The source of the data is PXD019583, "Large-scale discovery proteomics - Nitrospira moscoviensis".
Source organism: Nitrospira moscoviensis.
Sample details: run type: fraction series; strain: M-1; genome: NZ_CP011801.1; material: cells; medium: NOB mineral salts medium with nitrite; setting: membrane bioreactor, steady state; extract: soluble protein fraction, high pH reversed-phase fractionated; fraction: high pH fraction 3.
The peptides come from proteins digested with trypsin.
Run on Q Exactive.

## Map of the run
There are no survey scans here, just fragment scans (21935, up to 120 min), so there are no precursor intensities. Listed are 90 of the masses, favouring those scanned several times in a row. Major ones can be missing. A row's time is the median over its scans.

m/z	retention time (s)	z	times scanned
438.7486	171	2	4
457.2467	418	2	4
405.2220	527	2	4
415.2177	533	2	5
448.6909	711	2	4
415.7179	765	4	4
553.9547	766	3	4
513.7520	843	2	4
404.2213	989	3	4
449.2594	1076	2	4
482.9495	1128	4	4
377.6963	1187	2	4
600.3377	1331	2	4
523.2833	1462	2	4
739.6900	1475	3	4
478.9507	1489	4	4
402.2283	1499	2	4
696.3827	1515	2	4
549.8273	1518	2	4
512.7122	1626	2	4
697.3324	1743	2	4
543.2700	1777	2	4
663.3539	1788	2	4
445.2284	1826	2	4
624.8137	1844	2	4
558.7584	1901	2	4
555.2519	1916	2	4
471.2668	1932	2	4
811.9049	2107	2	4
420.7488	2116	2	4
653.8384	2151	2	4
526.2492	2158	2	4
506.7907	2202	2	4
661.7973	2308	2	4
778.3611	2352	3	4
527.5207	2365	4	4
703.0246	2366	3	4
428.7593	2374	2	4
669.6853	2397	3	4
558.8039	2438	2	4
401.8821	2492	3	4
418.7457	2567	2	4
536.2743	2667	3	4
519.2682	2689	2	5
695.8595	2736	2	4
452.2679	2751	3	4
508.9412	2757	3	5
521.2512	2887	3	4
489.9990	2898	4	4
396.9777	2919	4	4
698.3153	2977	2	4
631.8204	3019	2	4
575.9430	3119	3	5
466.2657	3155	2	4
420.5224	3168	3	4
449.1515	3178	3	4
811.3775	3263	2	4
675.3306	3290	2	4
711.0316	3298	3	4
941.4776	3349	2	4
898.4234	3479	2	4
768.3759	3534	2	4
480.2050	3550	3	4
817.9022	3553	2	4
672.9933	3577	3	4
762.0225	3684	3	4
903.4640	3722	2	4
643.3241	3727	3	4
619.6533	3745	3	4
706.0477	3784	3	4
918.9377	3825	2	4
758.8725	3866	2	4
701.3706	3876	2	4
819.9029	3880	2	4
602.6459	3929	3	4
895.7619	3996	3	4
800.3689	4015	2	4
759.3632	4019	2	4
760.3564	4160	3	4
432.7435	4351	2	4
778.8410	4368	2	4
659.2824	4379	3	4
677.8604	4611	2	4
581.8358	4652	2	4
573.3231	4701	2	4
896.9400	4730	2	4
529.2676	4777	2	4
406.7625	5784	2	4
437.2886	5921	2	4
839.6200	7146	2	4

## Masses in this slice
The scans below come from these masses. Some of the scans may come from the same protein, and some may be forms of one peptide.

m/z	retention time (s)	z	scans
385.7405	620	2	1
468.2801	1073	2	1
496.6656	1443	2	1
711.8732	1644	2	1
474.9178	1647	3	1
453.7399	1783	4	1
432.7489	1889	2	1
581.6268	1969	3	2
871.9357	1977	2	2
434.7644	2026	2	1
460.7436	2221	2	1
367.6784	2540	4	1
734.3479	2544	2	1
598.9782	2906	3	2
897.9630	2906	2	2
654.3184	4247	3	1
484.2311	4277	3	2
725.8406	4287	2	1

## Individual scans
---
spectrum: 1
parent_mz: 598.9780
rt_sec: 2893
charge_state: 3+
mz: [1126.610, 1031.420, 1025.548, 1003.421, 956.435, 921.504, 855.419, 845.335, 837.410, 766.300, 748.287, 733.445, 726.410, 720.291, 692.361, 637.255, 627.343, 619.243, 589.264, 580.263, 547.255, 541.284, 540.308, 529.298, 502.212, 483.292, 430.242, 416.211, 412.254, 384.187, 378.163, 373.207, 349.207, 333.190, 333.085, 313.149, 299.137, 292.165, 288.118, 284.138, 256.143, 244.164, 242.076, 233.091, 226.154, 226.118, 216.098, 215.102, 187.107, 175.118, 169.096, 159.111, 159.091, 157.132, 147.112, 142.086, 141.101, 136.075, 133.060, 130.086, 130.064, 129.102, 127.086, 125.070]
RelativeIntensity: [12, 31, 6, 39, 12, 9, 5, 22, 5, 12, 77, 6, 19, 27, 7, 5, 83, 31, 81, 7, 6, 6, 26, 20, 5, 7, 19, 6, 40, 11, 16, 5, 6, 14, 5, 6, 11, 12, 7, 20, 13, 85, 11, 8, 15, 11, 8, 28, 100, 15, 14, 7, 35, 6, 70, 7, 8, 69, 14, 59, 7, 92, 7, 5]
Labelled peaks: 147.112: y1 | 244.164: y2 | 412.254: y4 | 483.292: y5 | 540.308: y6 | 627.343: y7 | 726.410: y8 | 1025.548: y11 | 1126.610: y12 | 215.102: b2 | 378.163: b3 | 956.435: b8 | 129.102: y1-H2O | 130.086: y1-NH3 | 226.154: y2-H2O | 187.107: a2 | 141.101: internal AP-CO | 169.096: internal AP | 216.098: internal SGA | 226.118: internal GAP | 288.118: internal TEG | 292.165: internal YK | 313.149: internal SGAP | 416.211: internal KTEG | 136.075: imm. Y
Assignment: DVYYKTEGIVSGAPAPK 0.99
Protein: Cytochrome ubiquinol oxidase subunit I (NITMOv2_3643, A0A0K2GGF2)

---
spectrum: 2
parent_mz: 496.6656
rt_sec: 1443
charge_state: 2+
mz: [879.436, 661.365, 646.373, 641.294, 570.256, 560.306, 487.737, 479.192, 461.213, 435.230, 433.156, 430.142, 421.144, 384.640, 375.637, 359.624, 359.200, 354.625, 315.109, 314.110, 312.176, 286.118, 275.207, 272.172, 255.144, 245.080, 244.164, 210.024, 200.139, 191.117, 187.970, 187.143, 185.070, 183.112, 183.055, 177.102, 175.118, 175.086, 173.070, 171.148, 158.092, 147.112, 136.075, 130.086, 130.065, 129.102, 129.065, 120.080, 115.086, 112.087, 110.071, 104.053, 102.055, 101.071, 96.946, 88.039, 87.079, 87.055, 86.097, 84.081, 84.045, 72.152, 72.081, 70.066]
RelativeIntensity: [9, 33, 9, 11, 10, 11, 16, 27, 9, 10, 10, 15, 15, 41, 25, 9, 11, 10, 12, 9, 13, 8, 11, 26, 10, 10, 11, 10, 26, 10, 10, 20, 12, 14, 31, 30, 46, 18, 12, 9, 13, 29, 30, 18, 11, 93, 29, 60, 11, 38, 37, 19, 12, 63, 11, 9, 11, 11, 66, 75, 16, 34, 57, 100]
Labelled peaks: no assignments
Assignment: unassigned

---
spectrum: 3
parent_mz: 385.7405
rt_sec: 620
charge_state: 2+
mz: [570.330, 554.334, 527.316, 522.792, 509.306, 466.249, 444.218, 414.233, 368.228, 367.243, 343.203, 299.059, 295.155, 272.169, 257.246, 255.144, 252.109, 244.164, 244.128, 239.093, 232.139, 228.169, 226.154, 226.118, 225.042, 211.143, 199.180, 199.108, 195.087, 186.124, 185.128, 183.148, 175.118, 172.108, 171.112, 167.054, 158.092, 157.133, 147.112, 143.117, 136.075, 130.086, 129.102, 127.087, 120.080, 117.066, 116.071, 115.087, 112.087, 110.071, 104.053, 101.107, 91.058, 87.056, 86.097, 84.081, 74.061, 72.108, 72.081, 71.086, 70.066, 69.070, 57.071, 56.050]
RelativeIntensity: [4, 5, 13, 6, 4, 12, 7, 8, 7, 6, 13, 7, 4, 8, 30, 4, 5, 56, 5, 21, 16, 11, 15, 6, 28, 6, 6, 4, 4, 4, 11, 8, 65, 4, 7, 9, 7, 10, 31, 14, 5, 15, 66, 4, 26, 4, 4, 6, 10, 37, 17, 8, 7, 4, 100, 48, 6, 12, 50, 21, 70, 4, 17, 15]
Labelled peaks: 147.112: y1 | 228.169: b2 | 129.102: y1-H2O | 130.086: y1-NH3 | 211.143: b2-NH3 | 101.107: a1 | 70.066: imm. P | 72.081: imm. V | 84.081: imm. K-NH3
Assignment: KVPVEAK 0.65
Protein: Cytochrome ubiquinol oxidase subunit I (NITMOv2_3643, A0A0K2GGF2), if the peptide is right

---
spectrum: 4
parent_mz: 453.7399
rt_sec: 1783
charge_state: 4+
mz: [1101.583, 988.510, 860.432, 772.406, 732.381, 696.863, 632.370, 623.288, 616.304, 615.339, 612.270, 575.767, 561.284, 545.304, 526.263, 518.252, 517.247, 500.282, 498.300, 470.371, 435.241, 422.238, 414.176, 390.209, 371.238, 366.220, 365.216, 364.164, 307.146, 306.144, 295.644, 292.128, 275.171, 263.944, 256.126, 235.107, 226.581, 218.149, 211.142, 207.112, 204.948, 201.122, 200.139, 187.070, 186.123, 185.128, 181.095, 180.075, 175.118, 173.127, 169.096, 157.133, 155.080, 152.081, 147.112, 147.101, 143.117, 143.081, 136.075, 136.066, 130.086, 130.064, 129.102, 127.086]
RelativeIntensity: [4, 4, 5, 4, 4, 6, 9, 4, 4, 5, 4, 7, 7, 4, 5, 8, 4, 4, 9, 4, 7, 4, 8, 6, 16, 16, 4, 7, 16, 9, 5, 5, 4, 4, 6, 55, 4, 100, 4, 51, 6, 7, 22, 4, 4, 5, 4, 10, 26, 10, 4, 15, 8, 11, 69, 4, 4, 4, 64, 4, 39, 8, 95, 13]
Labelled peaks: 147.112: y1 | 218.149: y2 | 988.510: y9 | 696.863: y12²⁺ | 732.381: y13²⁺ | 185.128: b2 | 129.102: y1-H2O | 130.086: y1-NH3 | 200.139: y2-H2O | 201.122: y2-NH3 | 157.133: a2 | 306.144: internal AYA | 136.075: imm. Y
Assignment: LAYAYQLKGDRDQAAK via the M+1 peak 0.99
Protein: Uncharacterized protein (NITMOv2_3779, A0A0K2GGT6)

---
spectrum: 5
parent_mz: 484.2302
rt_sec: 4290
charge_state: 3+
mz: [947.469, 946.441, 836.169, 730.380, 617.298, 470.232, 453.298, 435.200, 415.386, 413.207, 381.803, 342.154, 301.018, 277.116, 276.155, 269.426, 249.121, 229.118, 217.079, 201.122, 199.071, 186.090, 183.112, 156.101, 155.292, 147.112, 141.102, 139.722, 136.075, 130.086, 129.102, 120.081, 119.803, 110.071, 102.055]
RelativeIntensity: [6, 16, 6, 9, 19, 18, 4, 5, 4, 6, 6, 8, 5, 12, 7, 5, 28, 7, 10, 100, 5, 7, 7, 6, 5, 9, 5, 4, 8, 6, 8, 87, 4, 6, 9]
Labelled peaks: 147.112: y1 | 276.155: y2 | 413.207: y3 | 470.232: y4 | 617.298: y5 | 730.380: y6 | 946.441: y8 | 229.118: b2 | 129.102: y1-H2O | 130.086: y1-NH3 | 201.122: a2 | 199.071: internal ES-H2O | 217.079: internal ES | 249.121: internal FE-CO | 277.116: internal FE | 342.154: internal FGH | 102.055: imm. E | 110.071: imm. H | 120.081: imm. F
Assignment: DLFESELFGHEK 0.99
Protein: Sigma-54 dependent transcriptional regulator (NITMOv2_3257, A0A0K2GG98)

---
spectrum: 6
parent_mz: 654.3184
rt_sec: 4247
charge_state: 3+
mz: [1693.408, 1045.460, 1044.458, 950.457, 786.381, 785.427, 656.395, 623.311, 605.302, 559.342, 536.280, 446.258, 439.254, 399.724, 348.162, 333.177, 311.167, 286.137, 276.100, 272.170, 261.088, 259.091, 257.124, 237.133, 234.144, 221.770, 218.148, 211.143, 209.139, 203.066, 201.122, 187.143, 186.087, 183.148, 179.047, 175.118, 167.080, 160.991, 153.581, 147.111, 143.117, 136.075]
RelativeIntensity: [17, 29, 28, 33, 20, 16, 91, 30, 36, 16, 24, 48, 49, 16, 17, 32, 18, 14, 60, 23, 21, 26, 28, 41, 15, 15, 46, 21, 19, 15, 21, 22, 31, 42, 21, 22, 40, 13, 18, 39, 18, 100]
Labelled peaks: 147.111: y1 | 218.148: y2 | 333.177: y3 | 446.258: y4 | 559.342: y5 | 656.395: y6 | 237.133: b2 | 536.280: b5 | 623.311: b6 | 786.381: b7 | 1044.458: b9 | 201.122: y2-NH3 | 348.162: b3-H2O | 605.302: b6-H2O | 209.139: a2 | 183.148: internal PI-CO | 211.143: internal PI | 259.091: internal EE | 261.088: internal EM | 286.137: internal VEG | 439.254: internal PILD | 136.075: imm. Y | 1045.460: b9 13C
Assignment: HVEGLSYEEMEPILDAK via the M+1 peak 0.99
Protein: RNA polymerase sigma factor (rpoE, A0A0K2GA48)

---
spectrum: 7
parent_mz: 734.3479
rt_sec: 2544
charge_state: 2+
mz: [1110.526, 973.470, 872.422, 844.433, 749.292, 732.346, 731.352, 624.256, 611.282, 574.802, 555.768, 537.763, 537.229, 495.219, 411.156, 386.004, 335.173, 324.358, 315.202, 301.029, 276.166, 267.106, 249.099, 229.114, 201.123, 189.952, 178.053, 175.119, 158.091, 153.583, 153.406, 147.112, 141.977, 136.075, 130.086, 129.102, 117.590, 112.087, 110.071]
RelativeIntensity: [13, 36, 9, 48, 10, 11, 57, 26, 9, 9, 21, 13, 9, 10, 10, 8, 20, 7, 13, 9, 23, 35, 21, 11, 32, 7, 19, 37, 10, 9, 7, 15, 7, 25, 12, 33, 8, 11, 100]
Labelled peaks: 175.119: y1 | 731.352: y7 | 844.433: y8 | 973.470: y9 | 1110.526: y10 | 555.768: y10²⁺ | 229.114: b2 | 495.219: b4 | 624.256: b5 | 158.091: y1-NH3 | 611.282: y11-H2O²⁺ | 201.123: a2 | 267.106: internal EH | 110.071: imm. H | 112.087: imm. R-NH3
Assignment: DIEHELGFSHGAR 0.99
Protein: Lipoprotein-releasing system, transmembrane protein LolC (lolC, A0A0K2GDK8)

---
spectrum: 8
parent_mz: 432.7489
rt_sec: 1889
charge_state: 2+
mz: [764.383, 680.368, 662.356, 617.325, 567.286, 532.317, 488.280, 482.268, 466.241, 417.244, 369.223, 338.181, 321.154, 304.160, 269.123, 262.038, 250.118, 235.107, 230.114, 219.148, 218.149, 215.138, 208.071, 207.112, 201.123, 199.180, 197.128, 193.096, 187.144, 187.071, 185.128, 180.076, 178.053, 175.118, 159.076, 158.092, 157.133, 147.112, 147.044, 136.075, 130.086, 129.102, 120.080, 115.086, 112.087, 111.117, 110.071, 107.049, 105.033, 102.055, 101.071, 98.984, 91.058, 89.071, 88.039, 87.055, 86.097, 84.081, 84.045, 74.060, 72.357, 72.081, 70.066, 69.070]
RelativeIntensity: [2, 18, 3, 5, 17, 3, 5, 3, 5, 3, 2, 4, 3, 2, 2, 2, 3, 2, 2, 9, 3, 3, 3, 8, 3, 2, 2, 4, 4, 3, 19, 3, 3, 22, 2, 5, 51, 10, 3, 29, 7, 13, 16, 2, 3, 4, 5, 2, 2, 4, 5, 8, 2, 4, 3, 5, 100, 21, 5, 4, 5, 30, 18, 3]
Labelled peaks: 175.118: y1 | 338.181: y2 | 466.241: y3 | 567.286: y4 | 680.368: y5 | 185.128: b2 | 158.092: y1-NH3 | 321.154: y2-NH3 | 662.356: y5-H2O | 157.133: a2 | 187.144: internal LT-CO | 197.128: internal LT-H2O | 215.138: internal LT | 230.114: internal TQ | 74.060: imm. T | 84.045: imm. Q-NH3 | 86.097: imm. L/I | 101.071: imm. Q | 112.087: imm. R-NH3 | 136.075: imm. Y
Assignment: ALLTQYR 0.98
Protein: Sigma-54 dependent transcriptional regulator (NITMOv2_3257, A0A0K2GG98)

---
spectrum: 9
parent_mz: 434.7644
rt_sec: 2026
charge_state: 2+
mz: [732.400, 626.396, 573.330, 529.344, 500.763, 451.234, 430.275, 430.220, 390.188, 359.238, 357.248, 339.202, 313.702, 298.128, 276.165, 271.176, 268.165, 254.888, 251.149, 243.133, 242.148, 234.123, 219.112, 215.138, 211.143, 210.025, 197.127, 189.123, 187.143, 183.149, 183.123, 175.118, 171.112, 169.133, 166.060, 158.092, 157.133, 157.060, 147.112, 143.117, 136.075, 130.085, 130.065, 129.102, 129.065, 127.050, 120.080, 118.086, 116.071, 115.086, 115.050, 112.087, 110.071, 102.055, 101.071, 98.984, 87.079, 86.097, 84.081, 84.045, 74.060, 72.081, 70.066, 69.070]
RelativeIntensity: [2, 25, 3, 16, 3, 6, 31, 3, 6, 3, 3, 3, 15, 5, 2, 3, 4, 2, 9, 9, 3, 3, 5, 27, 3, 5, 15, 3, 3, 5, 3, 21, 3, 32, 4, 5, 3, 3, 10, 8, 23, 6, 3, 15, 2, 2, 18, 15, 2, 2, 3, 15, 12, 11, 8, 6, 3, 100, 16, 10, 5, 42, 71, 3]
Labelled peaks: 175.118: y1 | 359.238: y3 | 430.275: y4 | 529.344: y5 | 626.396: y6 | 313.702: y6²⁺ | 243.133: b2 | 158.092: y1-NH3 | 271.176: y2-NH3 | 215.138: a2 | 143.117: internal VA-CO | 169.133: internal PV-CO | 171.112: internal VA | 197.127: internal PV | 242.148: internal VAA | 268.165: internal PVA | 339.202: internal PVAA | 70.066: imm. P | 72.081: imm. V | 84.045: imm. E-H2O | 86.097: imm. L/I | 102.055: imm. E | 112.087: imm. R-NH3
Assignment: LEPVAALR 0.98
Protein: Lipoprotein-releasing system, transmembrane protein LolC (lolC, A0A0K2GDK8)

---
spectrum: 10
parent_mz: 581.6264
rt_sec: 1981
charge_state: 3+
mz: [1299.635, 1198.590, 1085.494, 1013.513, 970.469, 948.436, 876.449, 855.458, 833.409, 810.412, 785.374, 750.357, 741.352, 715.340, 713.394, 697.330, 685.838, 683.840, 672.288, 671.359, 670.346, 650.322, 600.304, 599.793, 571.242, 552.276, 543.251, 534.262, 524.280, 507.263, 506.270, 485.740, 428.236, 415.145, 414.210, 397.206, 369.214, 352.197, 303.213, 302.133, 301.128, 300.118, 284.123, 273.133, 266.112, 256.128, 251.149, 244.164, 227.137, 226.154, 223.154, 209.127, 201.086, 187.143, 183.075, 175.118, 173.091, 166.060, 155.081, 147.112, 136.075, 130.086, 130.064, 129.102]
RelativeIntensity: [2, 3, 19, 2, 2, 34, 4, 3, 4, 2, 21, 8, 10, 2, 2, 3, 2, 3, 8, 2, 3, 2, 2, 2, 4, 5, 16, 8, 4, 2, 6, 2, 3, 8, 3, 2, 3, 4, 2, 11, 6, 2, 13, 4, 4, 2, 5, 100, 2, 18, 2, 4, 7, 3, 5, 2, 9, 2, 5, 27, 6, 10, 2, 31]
Labelled peaks: 147.112: y1 | 244.164: y2 | 201.086: b2 | 302.133: b3 | 552.276: b5 | 715.340: b6 | 750.357: b13²⁺ | 129.102: y1-H2O | 130.086: y1-NH3 | 226.154: y2-H2O | 227.137: y2-NH3 | 183.075: b2-H2O | 284.123: b3-H2O | 397.206: b4-H2O | 534.262: b5-H2O | 697.330: b6-H2O | 810.412: b7-H2O | 683.840: b12-H2O²⁺ | 741.352: b13-H2O²⁺ | 173.091: a2 | 524.280: a5 | 223.154: internal LH-CO | 251.149: internal LH | 273.133: internal HY-CO | 300.118: internal PSD | 301.128: internal HY | 352.197: internal TLH | 414.210: internal LHY | 415.145: internal PSDD | 136.075: imm. Y
Assignment: EATLHYLTRPSDDPK 0.90
Protein: Uncharacterized protein (NITMOv2_3779, A0A0K2GGT6)

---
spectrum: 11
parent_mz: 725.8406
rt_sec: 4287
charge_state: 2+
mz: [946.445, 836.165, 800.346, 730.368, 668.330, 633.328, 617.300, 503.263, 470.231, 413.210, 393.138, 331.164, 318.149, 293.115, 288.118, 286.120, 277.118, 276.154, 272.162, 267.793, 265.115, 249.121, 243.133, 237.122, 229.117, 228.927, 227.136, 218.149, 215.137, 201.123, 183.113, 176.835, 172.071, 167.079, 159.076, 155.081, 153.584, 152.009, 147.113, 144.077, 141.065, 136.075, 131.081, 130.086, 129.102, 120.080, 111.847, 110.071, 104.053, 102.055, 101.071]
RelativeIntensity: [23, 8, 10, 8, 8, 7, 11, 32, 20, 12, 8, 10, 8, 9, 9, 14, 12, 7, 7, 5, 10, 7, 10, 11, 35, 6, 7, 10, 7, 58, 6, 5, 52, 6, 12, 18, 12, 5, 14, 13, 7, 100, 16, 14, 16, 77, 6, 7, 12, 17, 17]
The same neutral mass as scan 5, at another charge and at about the same time. The peaks in common include scan 5's b2, y1, y2, y3, y4, y5 and y8.
Labelled peaks: 147.113: y1 | 276.154: y2 | 413.210: y3 | 470.231: y4 | 617.300: y5 | 946.445: y8 | 668.330: y11²⁺ | 229.117: b2 | 129.102: y1-H2O | 130.086: y1-NH3 | 201.123: a2 | 102.055: imm. E | 110.071: imm. H | 120.080: imm. F
Assignment: DLFESELFGHEK 0.99
Protein: Sigma-54 dependent transcriptional regulator (NITMOv2_3257, A0A0K2GG98)

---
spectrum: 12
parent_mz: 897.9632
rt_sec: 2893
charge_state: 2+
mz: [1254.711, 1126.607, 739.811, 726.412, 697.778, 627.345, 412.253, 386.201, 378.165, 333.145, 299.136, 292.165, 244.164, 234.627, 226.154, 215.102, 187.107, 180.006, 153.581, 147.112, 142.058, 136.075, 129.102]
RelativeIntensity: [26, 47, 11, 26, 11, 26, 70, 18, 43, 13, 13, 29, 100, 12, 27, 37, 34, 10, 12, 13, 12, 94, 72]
The same neutral mass as scan 1, at another charge and at about the same time. The peaks in common include that scan's b2, b3, y1, y2, y4, y7, y8 and y12.
Labelled peaks: 147.112: y1 | 244.164: y2 | 412.253: y4 | 627.345: y7 | 726.412: y8 | 1126.607: y12 | 1254.711: y13 | 215.102: b2 | 378.165: b3 | 129.102: y1-H2O | 226.154: y2-H2O | 187.107: a2 | 292.165: internal YK | 136.075: imm. Y
Assignment: DVYYKTEGIVSGAPAPK 0.99
Protein: Cytochrome ubiquinol oxidase subunit I (NITMOv2_3643, A0A0K2GGF2)

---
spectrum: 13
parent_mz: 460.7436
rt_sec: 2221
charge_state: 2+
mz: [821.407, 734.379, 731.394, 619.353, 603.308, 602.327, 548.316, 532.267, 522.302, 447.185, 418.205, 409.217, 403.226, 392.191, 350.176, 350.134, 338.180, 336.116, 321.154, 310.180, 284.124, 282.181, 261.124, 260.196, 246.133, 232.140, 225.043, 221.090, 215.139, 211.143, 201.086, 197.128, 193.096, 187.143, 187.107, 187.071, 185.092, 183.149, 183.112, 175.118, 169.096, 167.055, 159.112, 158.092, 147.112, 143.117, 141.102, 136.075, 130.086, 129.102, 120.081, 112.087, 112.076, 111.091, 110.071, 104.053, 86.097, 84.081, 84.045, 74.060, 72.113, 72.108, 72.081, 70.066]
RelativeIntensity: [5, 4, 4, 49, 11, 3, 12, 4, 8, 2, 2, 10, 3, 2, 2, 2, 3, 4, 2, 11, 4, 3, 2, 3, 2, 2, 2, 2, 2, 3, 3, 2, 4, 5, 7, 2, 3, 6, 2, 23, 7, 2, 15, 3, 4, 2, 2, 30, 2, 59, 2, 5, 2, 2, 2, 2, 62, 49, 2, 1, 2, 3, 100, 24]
Labelled peaks: 175.118: y1 | 338.180: y2 | 409.217: y3 | 522.302: y4 | 619.353: y5 | 310.180: y5²⁺ | 734.379: y6 | 821.407: y7 | 187.107: b2 | 158.092: y1-NH3 | 321.154: y2-NH3 | 392.191: y3-NH3 | 602.327: y5-NH3 | 169.096: b2-H2O | 284.124: b3-H2O | 159.112: a2 | 183.149: internal PL-CO | 211.143: internal PL | 282.181: internal PLA | 70.066: imm. P | 72.081: imm. V | 86.097: imm. L/I | 112.087: imm. R-NH3 | 136.075: imm. Y
Assignment: VSDPLAYR 0.99
Protein: Peptidase M24 (NITMOv2_0188, A0A0K2G6Q5)

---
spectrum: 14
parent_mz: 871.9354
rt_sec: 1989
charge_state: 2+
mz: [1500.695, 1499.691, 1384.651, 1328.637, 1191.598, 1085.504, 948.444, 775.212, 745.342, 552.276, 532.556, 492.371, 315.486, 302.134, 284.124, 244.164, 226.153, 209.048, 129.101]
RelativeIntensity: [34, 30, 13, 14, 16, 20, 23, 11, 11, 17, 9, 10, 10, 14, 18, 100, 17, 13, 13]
Same neutral mass as scan 10, at another charge and at about the same time. Shared peaks include scan 10's b3, b5 and y2.
Labelled peaks: 244.164: y2 | 1191.598: y10 | 1328.637: y11 | 302.134: b3 | 552.276: b5 | 1499.691: b13 | 129.101: y1-H2O | 226.153: y2-H2O | 284.124: b3-H2O | 1500.695: b13 13C
Assignment: EATLHYLTRPSDDPK 0.90
Protein: Uncharacterized protein (NITMOv2_3779, A0A0K2GGT6)

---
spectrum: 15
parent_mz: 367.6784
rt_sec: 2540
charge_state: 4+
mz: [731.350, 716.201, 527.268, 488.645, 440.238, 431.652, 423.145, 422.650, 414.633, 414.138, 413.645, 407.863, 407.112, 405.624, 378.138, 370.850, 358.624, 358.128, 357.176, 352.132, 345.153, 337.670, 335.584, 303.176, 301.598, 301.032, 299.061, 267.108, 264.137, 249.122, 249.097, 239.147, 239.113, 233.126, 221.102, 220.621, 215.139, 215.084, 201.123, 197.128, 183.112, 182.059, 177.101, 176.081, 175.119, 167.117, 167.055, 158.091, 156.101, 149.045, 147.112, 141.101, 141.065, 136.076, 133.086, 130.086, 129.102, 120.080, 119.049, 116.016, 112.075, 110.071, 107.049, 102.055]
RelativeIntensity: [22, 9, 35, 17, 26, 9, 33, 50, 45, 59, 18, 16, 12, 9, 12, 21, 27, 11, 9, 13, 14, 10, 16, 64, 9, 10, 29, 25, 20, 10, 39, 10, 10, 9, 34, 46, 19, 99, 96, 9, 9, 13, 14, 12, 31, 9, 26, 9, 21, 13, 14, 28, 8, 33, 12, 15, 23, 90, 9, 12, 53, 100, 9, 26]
Labelled peaks: 175.119: y1 | 303.176: y3 | 440.238: y4 | 220.621: y4²⁺ | 527.268: y5 | 264.137: y5²⁺ | 337.670: y6²⁺ | 731.350: y7 | 370.850: y10³⁺ | 158.091: y1-NH3 | 357.176: y7-H2O²⁺ | 201.123: a2 | 102.055: imm. E | 110.071: imm. H | 120.080: imm. F
Assignment: DIEHELGFSHGAR 0.99
Protein: Lipoprotein-releasing system, transmembrane protein LolC (lolC, A0A0K2GDK8)

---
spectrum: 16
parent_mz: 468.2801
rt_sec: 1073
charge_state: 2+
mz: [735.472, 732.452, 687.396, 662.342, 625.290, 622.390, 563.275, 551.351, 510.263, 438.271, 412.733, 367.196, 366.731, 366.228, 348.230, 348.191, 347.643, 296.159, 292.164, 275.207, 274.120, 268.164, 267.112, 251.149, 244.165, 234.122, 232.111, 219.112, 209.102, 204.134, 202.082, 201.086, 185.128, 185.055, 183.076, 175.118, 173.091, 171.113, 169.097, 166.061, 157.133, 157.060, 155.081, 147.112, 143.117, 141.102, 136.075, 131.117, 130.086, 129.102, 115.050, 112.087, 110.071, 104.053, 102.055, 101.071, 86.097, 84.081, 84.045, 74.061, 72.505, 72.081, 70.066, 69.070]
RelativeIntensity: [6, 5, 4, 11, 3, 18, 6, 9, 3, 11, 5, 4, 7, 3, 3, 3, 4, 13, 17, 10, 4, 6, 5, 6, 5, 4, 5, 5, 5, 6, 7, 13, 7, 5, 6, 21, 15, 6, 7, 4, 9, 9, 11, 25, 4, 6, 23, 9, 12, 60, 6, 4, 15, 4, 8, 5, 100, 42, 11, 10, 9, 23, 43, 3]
Labelled peaks: 147.112: y1 | 275.207: y2 | 438.271: y3 | 551.351: y4 | 622.390: y5 | 735.472: y6 | 201.086: b2 | 129.102: y1-H2O | 130.086: y1-NH3 | 183.076: b2-H2O | 296.159: b3-H2O | 367.196: b4-H2O | 102.055: a1 | 173.091: a2 | 348.191: internal ALY | 84.045: imm. E-H2O | 84.081: imm. K-NH3 | 86.097: imm. L/I | 136.075: imm. Y
Assignment: EAIALYKK 0.99
Protein: Uncharacterized protein (NITMOv2_3779, A0A0K2GGT6)

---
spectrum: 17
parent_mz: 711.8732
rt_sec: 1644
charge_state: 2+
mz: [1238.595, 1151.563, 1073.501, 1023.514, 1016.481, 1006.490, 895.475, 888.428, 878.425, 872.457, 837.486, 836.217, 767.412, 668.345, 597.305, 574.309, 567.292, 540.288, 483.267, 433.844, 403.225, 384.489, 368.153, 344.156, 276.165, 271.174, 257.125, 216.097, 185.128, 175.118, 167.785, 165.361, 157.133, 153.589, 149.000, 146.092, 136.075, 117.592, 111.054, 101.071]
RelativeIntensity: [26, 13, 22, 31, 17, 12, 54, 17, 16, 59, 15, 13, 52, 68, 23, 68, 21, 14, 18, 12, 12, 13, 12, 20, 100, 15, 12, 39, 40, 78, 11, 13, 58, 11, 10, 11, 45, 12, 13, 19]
Labelled peaks: 175.118: y1 | 403.225: y3 | 540.288: y4 | 597.305: y5 | 668.345: y6 | 767.412: y7 | 895.475: y8 | 1023.514: y9 | 185.128: b2 | 1006.490: y9-NH3 | 567.292: y10-H2O²⁺ | 157.133: a2 | 216.097: internal SQ | 257.125: internal QQ | 344.156: internal SQQ | 101.071: imm. Q
Assignment: ALSQQQVAGHLDR 0.99
Protein: RNA polymerase sigma factor (rpoE, A0A0K2GA48)

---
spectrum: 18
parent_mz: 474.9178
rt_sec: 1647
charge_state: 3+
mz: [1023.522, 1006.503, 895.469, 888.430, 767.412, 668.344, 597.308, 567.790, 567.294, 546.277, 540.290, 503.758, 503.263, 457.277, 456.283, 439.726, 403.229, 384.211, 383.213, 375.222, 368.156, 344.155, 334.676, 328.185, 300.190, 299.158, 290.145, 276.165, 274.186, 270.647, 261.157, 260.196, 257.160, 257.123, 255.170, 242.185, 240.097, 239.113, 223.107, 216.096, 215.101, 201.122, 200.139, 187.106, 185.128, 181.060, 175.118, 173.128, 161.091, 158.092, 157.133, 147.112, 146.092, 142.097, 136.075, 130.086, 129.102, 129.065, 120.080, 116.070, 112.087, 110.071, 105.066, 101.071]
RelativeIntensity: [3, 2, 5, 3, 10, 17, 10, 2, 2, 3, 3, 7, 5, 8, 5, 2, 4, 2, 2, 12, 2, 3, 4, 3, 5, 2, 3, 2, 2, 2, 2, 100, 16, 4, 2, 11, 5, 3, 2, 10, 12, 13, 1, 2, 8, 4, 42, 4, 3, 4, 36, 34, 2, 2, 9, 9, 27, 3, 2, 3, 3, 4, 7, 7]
Same neutral mass as scan 17, in a different charge state and at about the same time. The peaks in common include that scan's y1, y3, y4, y5, y6, y7, y8 and y9.
Labelled peaks: 175.118: y1 | 290.145: y2 | 403.229: y3 | 540.290: y4 | 270.647: y4²⁺ | 597.308: y5 | 299.158: y5²⁺ | 668.344: y6 | 334.676: y6²⁺ | 767.412: y7 | 384.211: y7²⁺ | 895.469: y8 | 1023.522: y9 | 185.128: b2 | 158.092: y1-NH3 | 439.726: y8-NH3²⁺ | 1006.503: y9-NH3 | 503.263: y9-H2O²⁺ | 503.758: y9-NH3²⁺ | 567.294: y10-H2O²⁺ | 567.790: y10-NH3²⁺ | 157.133: a2 | 344.155: internal SQQ | 101.071: imm. Q | 110.071: imm. H | 112.087: imm. R-NH3
Assignment: ALSQQQVAGHLDR 0.99
Protein: RNA polymerase sigma factor (rpoE, A0A0K2GA48)

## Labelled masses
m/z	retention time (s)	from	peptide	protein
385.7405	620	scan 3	KVPVEAK (uncertain)	Cytochrome ubiquinol oxidase subunit I (A0A0K2GGF2), if the peptide is right
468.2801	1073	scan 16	EAIALYKK	Uncharacterized protein (A0A0K2GGT6)
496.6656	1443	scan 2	unlabelled	-
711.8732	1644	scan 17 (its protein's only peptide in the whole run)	ALSQQQVAGHLDR	rpoE (rests on one peptide)
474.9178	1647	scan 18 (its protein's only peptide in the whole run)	ALSQQQVAGHLDR	rpoE (rests on one peptide)
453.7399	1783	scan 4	LAYAYQLKGDRDQAAK via the M+1 peak	Uncharacterized protein (A0A0K2GGT6)
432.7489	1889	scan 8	ALLTQYR	Sigma-54 dependent transcriptional regulator (A0A0K2GG98)
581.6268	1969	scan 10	EATLHYLTRPSDDPK	Uncharacterized protein (A0A0K2GGT6)
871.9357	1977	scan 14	EATLHYLTRPSDDPK	Uncharacterized protein (A0A0K2GGT6)
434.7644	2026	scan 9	LEPVAALR	lolC
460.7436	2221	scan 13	VSDPLAYR	Peptidase M24 (A0A0K2G6Q5)
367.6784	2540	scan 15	DIEHELGFSHGAR	lolC
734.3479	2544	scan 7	DIEHELGFSHGAR	lolC
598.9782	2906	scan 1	DVYYKTEGIVSGAPAPK	Cytochrome ubiquinol oxidase subunit I (A0A0K2GGF2)
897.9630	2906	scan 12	DVYYKTEGIVSGAPAPK	Cytochrome ubiquinol oxidase subunit I (A0A0K2GGF2)
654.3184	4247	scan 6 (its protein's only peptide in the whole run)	HVEGLSYEEMEPILDAK via the M+1 peak	rpoE (rests on one peptide)
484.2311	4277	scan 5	DLFESELFGHEK	Sigma-54 dependent transcriptional regulator (A0A0K2GG98)
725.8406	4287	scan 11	DLFESELFGHEK	Sigma-54 dependent transcriptional regulator (A0A0K2GG98)

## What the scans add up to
- Scans 4, 10, 14 and 16: 3 peptides of Uncharacterized protein (NITMOv2_3779, A0A0K2GGT6). These scans cover residues 71-85, 93-100 and 156-171 of its 256 residues.
- Scans 5, 8 and 11: 2 peptides of Sigma-54 dependent transcriptional regulator (NITMOv2_3257, A0A0K2GG98). These scans cover residues 207-218 and 350-356 of its 467 residues.
- Scans 6, 17 and 18: 2 peptides of RNA polymerase sigma factor (rpoE, A0A0K2GA48). These scans cover residues 124-136 and 153-169 of its 200 residues.
- Scans 7, 9 and 15: 2 peptides of Lipoprotein-releasing system, transmembrane protein LolC (lolC, A0A0K2GDK8). These scans cover residues 261-273 and 416-423 of its 425 residues.